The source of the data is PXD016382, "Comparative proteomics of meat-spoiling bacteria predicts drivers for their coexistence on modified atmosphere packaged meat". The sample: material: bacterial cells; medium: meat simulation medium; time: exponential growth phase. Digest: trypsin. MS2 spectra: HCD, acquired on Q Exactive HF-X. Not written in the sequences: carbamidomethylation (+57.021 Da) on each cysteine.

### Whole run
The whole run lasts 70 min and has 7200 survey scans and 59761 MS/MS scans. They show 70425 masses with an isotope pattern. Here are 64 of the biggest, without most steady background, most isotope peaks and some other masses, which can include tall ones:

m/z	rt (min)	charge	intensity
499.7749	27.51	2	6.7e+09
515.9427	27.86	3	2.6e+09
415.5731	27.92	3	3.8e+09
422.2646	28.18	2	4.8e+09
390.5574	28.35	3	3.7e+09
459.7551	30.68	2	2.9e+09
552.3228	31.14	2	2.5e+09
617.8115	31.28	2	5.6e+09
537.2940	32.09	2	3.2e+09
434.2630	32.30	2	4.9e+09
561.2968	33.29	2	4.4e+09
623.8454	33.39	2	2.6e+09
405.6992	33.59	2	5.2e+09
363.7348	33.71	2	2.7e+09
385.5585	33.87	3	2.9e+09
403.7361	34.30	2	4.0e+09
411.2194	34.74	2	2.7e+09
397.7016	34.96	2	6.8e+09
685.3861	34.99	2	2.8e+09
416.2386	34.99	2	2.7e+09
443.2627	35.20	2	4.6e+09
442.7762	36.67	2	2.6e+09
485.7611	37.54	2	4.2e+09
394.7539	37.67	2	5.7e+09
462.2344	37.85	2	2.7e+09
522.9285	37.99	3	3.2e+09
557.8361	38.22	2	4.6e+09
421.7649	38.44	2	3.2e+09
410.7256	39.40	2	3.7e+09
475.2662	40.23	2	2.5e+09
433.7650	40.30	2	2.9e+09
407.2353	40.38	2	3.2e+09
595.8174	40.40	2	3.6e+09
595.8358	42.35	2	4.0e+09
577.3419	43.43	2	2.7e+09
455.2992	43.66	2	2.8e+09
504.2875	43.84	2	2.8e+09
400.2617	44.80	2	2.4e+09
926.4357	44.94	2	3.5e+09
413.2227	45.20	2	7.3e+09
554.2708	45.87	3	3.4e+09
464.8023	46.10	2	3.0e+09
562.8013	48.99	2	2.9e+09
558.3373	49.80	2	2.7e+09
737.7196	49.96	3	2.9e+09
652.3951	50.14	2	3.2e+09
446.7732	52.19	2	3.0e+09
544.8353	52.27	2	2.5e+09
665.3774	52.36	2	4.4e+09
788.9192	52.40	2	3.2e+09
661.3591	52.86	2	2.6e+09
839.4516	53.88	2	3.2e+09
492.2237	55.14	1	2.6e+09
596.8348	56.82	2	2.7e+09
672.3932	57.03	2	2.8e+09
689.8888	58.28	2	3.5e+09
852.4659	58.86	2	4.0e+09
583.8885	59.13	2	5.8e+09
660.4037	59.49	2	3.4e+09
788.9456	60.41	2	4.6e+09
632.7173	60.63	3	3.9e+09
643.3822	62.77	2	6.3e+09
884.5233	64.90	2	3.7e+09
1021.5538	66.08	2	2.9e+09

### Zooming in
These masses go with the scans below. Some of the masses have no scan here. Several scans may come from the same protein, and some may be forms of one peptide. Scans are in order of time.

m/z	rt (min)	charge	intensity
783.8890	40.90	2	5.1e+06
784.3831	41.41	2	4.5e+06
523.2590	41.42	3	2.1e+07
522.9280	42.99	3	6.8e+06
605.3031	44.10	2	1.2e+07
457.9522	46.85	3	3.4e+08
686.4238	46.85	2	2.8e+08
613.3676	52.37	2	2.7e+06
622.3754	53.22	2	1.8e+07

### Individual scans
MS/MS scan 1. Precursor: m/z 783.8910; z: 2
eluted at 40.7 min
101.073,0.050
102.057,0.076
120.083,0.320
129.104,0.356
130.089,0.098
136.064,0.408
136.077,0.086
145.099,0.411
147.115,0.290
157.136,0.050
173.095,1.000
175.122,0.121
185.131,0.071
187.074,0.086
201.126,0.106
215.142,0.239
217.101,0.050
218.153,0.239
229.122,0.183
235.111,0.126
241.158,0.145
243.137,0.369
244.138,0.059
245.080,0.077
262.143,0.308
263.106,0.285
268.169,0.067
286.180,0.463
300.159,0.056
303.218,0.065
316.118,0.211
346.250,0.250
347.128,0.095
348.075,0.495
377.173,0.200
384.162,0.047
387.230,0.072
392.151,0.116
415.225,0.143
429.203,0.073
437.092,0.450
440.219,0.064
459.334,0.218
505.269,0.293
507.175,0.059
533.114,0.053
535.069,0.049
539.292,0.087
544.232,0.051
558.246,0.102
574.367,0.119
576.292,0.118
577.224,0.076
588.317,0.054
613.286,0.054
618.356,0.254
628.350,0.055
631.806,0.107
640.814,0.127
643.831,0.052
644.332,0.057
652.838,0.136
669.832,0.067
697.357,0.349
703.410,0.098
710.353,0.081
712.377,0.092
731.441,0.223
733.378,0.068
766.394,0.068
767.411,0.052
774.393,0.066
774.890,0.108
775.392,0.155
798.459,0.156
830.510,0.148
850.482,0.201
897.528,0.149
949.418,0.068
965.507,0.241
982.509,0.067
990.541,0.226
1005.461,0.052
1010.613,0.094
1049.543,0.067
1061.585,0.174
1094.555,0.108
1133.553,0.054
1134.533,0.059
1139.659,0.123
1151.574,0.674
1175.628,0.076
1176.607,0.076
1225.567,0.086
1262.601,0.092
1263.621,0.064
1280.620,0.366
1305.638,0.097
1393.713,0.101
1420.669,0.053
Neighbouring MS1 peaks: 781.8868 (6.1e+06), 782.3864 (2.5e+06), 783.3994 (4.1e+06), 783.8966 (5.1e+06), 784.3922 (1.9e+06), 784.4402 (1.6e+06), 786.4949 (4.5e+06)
Matched peaks: 147.12 y1 +K, 262.14 y2 +D, 377.17 y3 +D, 505.27 y4 +K, 618.36 y5 +I, 731.44 y6 +I, 830.51 y7 +V, 990.54 y8 +C, 1061.59 y9 +A, 1175.63 y10 +N, 588.32 y10++, 652.84 y11++ +E, 710.35 y12++ +D, 263.11 b2 +FD, 392.15 b3 +E, 949.42 b8, 1305.64 b11 +IKD, 1420.67 b12 +D, 129.10 y1-H2O, 130.09 y1-NH3, 643.83 y11-H2O++, 644.33 y11-NH3++, 235.11 a2, 774.89 parent-H2O++, 102.06 imm E, 120.08 imm F, 775.39 parent-H2O++ M+1
Sequence: FDENACVIIKDDK
Match confidence: 0.99
Other contenders: none
Looks chimeric with: TALEGEDFEDIKAK (2+, m/z 783.40): 173.10 b2, 218.15 y2, 286.18 b3, 346.25 y3, 415.23 b4, 459.33 y4, 574.37 y5, 703.41 y6, 850.48 y7, 965.51 y8, 1094.56 y9, 1151.57 y10, 1280.62 y11, 1393.71 y12

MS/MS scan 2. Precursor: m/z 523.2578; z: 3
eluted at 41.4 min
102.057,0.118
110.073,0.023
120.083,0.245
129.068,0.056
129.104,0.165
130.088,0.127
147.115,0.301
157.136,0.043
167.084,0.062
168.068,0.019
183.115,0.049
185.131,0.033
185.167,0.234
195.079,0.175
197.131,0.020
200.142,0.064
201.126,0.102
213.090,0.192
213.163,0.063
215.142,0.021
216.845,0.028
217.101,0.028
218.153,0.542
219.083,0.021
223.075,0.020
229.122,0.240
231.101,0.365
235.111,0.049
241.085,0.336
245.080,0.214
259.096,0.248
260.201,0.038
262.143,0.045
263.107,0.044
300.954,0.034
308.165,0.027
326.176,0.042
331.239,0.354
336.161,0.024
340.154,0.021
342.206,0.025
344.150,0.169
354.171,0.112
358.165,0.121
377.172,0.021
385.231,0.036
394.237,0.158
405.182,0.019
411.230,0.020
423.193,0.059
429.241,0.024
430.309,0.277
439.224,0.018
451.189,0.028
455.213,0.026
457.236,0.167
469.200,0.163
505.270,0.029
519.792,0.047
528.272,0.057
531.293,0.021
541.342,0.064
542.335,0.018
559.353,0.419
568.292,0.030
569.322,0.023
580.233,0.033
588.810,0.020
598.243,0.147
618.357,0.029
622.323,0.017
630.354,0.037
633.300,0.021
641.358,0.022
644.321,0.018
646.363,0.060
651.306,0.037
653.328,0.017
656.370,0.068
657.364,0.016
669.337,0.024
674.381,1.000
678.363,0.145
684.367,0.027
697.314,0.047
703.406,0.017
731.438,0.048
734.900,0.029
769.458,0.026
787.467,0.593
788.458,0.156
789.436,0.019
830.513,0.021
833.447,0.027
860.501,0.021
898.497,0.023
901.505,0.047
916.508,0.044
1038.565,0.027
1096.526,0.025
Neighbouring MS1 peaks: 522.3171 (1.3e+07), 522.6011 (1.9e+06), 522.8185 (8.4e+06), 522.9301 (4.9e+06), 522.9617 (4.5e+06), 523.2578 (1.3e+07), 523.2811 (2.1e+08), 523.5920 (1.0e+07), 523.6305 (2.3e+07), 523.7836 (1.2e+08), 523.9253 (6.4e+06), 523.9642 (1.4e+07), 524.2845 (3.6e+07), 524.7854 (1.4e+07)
Compared with scan 1, the neutral mass is about 0.98 Da heavier. Shared peaks include scan 1's b2, y1, y2, y3, y4, y5, y6 and y7. Shifted by that mass, divided by the ion's charge: that scan's y10++ to 588.81, y11++ to 653.33.
Matched peaks: 147.12 y1 +K, 262.14 y2 +D, 377.17 y3 +D, 505.27 y4 +K, 618.36 y5 +I, 731.44 y6 +I, 830.51 y7 +V, 531.29 y9++ +AC, 588.81 y10++ +N[+0.9840], 653.33 y11++ +E, 263.11 b2 +FD, 129.10 y1-H2O, 130.09 y1-NH3, 644.32 y11-H2O++, 235.11 a2, 102.06 imm E, 120.08 imm F
Sequence: FDEN[+0.9840]ACVIIKDDK
Match confidence: 0.90
Other contenders: none

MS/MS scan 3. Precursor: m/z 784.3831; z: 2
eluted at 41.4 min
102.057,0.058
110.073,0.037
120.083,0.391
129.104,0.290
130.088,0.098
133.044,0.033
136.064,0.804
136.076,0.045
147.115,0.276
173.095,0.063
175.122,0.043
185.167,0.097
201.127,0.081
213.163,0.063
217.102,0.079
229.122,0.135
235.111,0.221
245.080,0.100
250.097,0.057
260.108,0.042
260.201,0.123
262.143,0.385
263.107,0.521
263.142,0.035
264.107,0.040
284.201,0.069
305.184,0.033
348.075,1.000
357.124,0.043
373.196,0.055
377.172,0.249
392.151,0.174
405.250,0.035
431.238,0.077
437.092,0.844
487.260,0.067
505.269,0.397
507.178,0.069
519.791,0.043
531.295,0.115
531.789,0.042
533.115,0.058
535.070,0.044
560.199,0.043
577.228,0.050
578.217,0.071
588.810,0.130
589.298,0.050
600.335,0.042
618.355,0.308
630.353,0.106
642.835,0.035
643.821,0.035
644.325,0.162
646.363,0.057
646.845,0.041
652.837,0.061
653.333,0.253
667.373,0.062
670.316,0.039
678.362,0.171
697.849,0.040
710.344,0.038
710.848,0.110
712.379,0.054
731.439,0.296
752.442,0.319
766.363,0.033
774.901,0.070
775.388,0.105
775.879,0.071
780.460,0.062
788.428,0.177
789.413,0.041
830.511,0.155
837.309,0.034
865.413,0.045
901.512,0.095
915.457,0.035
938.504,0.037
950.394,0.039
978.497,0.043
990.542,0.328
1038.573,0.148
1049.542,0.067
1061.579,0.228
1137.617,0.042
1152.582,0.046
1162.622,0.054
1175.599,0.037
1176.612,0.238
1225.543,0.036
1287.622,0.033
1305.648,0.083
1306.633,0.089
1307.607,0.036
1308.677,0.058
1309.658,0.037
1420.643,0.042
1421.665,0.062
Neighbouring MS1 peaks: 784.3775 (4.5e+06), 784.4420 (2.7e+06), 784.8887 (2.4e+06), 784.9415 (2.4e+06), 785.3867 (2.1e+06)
The same neutral mass as scan 2, in a different charge state and at about the same time. Recurring here: that scan's y3, y4, y5, y6, y7, y9++, y10++ and y11++.
Matched peaks: 147.12 y1 +K, 262.14 y2 +D, 377.17 y3 +D, 505.27 y4 +K, 618.36 y5 +I, 731.44 y6 +I, 830.51 y7 +V, 990.54 y8 +C, 1061.58 y9 +A, 531.30 y9++, 1176.61 y10 +N[+0.9840], 588.81 y10++, 1305.65 y11 +E, 653.33 y11++, 710.85 y12++ +D, 263.11 b2 +FD, 392.15 b3 +E, 507.18 b4 +N[+0.9840], 578.22 b5 +A, 129.10 y1-H2O, 130.09 y1-NH3, 487.26 y4-H2O, 644.33 y11-H2O++, 560.20 b5-H2O, 235.11 a2, 185.17 int(VI-CO), 213.16 int(VI), 245.08 int(DE), 260.11 int(CV), 373.20 int(CVI), 102.06 imm E, 120.08 imm F, 133.04 imm C(cam)
Sequence: FDEN[+0.9840]ACVIIKDDK
Match confidence: 0.99
Other contenders: none

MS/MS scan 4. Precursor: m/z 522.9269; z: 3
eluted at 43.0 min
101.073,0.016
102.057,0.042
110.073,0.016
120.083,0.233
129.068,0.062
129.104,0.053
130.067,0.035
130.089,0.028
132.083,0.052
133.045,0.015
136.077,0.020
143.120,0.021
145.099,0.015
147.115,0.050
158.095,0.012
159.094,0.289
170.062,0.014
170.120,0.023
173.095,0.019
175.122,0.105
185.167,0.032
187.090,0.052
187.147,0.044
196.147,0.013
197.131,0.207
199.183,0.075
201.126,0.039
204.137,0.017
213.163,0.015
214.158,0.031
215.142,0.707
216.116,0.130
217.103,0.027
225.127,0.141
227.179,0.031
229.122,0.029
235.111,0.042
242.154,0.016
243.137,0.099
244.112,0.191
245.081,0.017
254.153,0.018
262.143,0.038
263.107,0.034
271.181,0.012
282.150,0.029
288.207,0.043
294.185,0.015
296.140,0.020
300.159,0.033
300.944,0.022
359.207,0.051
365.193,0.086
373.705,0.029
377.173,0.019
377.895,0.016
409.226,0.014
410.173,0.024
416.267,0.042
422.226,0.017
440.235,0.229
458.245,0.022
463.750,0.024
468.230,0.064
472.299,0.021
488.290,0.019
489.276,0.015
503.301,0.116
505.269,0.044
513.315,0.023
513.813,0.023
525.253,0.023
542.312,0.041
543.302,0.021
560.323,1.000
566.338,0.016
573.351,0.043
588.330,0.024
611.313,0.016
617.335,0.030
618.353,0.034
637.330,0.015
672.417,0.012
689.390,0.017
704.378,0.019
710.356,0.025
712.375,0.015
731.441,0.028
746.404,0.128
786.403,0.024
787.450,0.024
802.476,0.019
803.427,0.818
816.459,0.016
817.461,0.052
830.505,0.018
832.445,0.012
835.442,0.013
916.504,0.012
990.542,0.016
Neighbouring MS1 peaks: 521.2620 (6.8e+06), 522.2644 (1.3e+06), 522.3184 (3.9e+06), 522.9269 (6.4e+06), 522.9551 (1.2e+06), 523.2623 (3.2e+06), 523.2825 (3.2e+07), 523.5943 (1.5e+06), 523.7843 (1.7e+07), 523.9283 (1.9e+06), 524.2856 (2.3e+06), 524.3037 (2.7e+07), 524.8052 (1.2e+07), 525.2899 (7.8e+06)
Same neutral mass as scan 1, at another charge, but 2 min later. Recurring here: that scan's y2, y3, y4, y5, y6, y7, y8 and y12++.
Matched peaks: 147.12 y1 +K, 262.14 y2 +D, 377.17 y3 +D, 505.27 y4 +K, 618.35 y5 +I, 731.44 y6 +I, 830.51 y7 +V, 990.54 y8 +C, 710.36 y12++, 263.11 b2 +FD, 129.10 y1-H2O, 130.09 y1-NH3, 235.11 a2, 102.06 imm E, 120.08 imm F, 133.05 imm C(cam)
Sequence: FDENACVIIKDDK
Match confidence: 0.90
Other contenders: none
Looks chimeric with: EIGWGSQIR (2+, m/z 523.29): 175.12 y1, 243.14 b2, 288.21 y2, 300.16 b3, 416.27 y3, 503.30 y4, 560.32 y5, 746.40 y6, 803.43 y7

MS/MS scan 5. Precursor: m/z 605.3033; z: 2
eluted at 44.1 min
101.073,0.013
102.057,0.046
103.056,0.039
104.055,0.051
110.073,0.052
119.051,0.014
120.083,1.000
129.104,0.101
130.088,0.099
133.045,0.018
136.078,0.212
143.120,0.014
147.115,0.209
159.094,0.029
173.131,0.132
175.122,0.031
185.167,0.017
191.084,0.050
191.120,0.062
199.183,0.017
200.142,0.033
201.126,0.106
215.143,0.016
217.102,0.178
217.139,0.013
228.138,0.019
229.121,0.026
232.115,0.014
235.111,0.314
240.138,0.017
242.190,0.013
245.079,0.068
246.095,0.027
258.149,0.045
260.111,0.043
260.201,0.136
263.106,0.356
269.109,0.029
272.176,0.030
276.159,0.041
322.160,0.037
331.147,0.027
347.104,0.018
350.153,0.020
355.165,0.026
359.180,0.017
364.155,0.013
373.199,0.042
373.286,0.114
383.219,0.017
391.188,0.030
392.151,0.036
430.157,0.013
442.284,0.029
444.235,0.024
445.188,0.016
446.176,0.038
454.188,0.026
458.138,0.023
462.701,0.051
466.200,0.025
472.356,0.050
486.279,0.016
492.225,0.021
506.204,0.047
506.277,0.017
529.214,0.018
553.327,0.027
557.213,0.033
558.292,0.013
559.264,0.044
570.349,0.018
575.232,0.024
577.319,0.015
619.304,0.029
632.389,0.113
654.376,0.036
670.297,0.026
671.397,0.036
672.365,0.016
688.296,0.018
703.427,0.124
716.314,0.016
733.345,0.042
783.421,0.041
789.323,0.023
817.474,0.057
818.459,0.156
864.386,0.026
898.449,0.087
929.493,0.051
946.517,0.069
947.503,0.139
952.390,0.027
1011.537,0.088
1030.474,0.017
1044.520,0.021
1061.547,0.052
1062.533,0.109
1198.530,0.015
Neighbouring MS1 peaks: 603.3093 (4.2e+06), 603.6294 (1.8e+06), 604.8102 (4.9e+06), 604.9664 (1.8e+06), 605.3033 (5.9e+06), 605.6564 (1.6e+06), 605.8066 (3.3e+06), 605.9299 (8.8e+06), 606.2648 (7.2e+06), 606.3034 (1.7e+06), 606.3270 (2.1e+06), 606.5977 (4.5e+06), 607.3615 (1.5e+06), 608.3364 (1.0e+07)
Against scan 2, this peptide measures about 358.16 Da lighter. The peaks in common include scan 2's b2 and y1. Moved by the same mass: that scan's y5 to 260.20 (y2 here), y6 to 373.29 (y3 here), y7 to 472.36 (y4 here).
Matched peaks: 147.12 y1 +K, 260.20 y2 +I, 373.29 y3 +I, 472.36 y4 +V, 632.39 y5 +C, 703.43 y6 +A, 818.46 y7 +N[+0.9840], 947.50 y8 +E, 1062.53 y9 +D, 263.11 b2 +FD, 392.15 b3 +E, 129.10 y1-H2O, 130.09 y1-NH3, 242.19 y2-H2O, 929.49 y8-H2O, 1044.52 y9-H2O, 235.11 a2, 364.16 a3, 232.12 int(CV-CO), 245.08 int(DE), 260.11 int(CV), 331.15 int(ACV), 347.10 int(N[+0.9840]AC), 444.24 int(ACVI), 446.18 int(N[+0.9840]ACV), 486.28 int(CVII), 102.06 imm E, 120.08 imm F, 133.05 imm C(cam)
Sequence: FDEN[+0.9840]ACVIIK
Match confidence: 0.99
Other contenders: none

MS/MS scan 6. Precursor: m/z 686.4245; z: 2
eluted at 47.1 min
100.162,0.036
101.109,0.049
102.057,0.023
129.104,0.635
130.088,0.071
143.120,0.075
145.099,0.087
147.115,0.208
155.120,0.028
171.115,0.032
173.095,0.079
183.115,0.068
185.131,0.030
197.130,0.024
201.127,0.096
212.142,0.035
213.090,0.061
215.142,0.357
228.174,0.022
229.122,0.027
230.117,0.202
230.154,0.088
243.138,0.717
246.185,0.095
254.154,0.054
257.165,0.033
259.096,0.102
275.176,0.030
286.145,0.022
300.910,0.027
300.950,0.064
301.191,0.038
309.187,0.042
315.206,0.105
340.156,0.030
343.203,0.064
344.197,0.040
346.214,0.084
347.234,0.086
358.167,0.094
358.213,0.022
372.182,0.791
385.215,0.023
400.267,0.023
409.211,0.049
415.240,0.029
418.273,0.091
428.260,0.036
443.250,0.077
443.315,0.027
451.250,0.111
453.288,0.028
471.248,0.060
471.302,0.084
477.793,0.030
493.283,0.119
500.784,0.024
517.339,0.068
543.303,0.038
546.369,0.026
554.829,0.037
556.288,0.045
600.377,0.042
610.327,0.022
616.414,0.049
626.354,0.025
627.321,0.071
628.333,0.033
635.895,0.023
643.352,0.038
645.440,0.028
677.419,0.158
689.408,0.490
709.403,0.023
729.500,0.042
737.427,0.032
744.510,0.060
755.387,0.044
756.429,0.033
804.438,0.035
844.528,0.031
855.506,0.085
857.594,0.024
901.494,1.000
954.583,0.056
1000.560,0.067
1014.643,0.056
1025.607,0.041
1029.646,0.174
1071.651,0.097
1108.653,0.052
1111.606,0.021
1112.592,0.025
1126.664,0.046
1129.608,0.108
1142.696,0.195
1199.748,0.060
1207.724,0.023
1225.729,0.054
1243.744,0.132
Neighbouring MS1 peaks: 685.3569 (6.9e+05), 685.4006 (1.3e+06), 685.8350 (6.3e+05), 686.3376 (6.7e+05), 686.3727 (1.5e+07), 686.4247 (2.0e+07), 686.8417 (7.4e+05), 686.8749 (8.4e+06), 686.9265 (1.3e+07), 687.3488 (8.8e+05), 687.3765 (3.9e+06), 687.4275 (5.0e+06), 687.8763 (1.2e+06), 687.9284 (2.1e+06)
Matched peaks: 147.12 y1 +K, 246.19 y2 +V, 347.23 y3 +T, 418.27 y4 +A, 517.34 y5 +V, 616.41 y6 +V, 729.50 y7 +I, 844.53 y8 +D, 1014.64 y10 +IG, 1071.65 y11 +G, 1142.70 y12 +A, 1243.74 y13 +T, 230.15 b2 +KT, 301.19 b3 +A, 358.21 b4 +G, 471.30 b5 +I, 643.35 b7 +GD, 756.43 b8 +I, 855.51 b9 +V, 428.26 b9++, 954.58 b10 +V, 477.79 b10++, 1025.61 b11 +A, 1126.66 b12 +T, 1225.73 b13 +V, 129.10 y1-H2O, 130.09 y1-NH3, 228.17 y2-H2O, 400.27 y4-H2O, 212.14 b2-H2O, 453.29 b5-H2O, 1108.65 b12-H2O, 554.83 b12-H2O++, 1207.72 b13-H2O, 101.11 a1, 677.42 parent-H2O++, 230.12 int(TAG), 286.15 int(IGD), 343.20 int(TAGI), 385.22 int(GDIV)
Sequence: KTAGIGDIVVATVK
Match confidence: 0.99
Other contenders: none
Looks chimeric with: IEEVPDPVFAQK (2+, m/z 686.37): 243.14 b2, 275.18 y2, 346.21 y3, 372.18 b3, 493.28 y4, 689.41 y6, 804.44 y7, 901.49 y8, 1000.56 y9, 1129.61 y10

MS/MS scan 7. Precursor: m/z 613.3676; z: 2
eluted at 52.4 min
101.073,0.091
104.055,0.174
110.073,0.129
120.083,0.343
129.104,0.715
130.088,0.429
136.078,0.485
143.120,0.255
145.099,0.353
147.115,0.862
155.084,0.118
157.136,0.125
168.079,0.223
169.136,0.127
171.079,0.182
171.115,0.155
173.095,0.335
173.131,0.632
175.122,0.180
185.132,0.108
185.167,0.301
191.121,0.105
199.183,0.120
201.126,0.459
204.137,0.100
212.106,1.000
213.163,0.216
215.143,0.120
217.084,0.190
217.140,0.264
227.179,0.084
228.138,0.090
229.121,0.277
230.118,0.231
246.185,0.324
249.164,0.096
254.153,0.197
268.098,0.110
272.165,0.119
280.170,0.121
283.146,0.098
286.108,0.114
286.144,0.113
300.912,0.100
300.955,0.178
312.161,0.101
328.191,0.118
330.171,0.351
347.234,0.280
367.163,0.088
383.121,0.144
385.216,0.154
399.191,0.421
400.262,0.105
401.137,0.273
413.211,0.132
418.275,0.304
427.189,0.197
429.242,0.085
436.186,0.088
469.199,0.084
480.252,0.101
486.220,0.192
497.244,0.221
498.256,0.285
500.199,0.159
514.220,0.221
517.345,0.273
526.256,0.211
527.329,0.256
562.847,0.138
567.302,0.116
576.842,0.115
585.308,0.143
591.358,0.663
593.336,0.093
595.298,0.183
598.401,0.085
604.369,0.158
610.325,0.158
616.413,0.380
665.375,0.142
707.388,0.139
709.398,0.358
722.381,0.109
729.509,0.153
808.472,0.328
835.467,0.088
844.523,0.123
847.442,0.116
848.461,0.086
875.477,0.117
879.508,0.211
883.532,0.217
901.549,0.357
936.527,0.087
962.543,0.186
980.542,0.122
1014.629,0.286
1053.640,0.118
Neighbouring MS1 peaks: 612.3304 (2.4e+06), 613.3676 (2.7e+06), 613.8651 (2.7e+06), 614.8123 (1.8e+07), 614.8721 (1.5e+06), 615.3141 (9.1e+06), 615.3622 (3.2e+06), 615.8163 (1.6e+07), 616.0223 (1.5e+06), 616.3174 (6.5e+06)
Matched peaks: none made
Sequence: not identified

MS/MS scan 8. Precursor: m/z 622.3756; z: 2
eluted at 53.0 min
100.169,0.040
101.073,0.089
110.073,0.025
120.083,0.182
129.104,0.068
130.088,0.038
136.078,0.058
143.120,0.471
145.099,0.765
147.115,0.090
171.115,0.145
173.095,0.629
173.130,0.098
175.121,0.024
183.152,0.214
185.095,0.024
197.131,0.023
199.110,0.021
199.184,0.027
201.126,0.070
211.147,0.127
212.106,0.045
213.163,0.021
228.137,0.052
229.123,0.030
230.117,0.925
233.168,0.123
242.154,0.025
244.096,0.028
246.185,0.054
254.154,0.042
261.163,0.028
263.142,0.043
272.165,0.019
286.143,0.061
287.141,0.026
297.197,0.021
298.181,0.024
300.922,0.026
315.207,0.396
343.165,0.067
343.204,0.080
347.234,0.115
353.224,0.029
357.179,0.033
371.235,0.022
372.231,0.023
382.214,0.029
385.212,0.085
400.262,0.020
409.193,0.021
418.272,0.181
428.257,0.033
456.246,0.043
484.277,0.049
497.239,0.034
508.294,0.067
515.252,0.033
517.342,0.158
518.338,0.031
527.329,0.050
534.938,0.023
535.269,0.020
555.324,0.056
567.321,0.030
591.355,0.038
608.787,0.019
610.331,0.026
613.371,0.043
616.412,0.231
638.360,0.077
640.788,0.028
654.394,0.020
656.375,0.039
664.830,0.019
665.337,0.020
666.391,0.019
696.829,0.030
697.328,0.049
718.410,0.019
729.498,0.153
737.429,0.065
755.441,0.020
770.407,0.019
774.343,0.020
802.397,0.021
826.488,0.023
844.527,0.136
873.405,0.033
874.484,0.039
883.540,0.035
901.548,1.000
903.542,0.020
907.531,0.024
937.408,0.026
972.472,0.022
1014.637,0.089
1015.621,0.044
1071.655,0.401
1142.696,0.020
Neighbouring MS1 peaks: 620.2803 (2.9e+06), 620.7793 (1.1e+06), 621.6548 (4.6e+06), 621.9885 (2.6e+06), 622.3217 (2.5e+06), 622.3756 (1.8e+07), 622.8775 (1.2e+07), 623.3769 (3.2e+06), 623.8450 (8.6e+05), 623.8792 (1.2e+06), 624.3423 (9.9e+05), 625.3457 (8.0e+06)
Against scan 6, this peptide measures about 128.10 Da lighter. The peaks in common include scan 6's y4, y5, y6, y7, y8, y10, y11 and y12. Shifted by that mass: that scan's b3 to 173.10 (b2 here), b4 to 230.12 (b3 here), b5 to 343.20 (b4 here), b7 to 515.25 (b6 here).
Matched peaks: 147.12 y1 +K, 246.19 y2 +V, 347.23 y3 +T, 418.27 y4 +A, 517.34 y5 +V, 616.41 y6 +V, 729.50 y7 +I, 844.53 y8 +D, 901.55 y9 +G, 1014.64 y10 +I, 1071.66 y11 +G, 1142.70 y12 +A, 173.10 b2 +TA, 230.12 b3 +G, 343.20 b4 +I, 515.25 b6 +GD, 129.10 y1-H2O, 130.09 y1-NH3, 400.26 y4-H2O, 883.54 y9-H2O, 527.33 y11-H2O++, 212.11 b3-H2O, 382.21 b5-H2O, 497.24 b6-H2O, 610.33 b7-H2O, 145.10 a2, 315.21 a4, 613.37 parent-H2O++, 143.12 int(GI-CO), 171.12 int(GI), 173.13 int(TV-CO), 201.13 int(TV), 213.16 int(IV), 228.14 int(GIG), 229.12 int(DI), 242.15 int(AGI), 254.15 int(VAT-H2O), 272.17 int(VAT), 286.14 int(IGD), 343.17 int(GIGD), 371.24 int(VVAT), 385.21 int(GDIV)
Sequence: TAGIGDIVVATVK
Match confidence: 0.99
Other contenders: none

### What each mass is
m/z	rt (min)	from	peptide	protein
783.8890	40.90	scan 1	FDENACVIIKDDK	rplNA
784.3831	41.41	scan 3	FDEN[+0.9840]ACVIIKDDK	rplNA
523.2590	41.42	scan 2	FDEN[+0.9840]ACVIIKDDK	rplNA
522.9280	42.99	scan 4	FDENACVIIKDDK	rplNA
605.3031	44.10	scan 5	FDEN[+0.9840]ACVIIK	rplNA
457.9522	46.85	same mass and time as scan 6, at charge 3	KTAGIGDIVVATVK	rplNA
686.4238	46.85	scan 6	KTAGIGDIVVATVK	rplNA
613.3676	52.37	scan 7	unknown	-
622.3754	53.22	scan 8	TAGIGDIVVATVK	rplNA

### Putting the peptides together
- Scans 1, 2, 3, 4, 5, 6 and 8: 4 peptides of Large ribosomal subunit protein uL14 (rplNA, A0A1D2JVB3). These scans cover residues 31-44 and 79-91 of its 122 residues.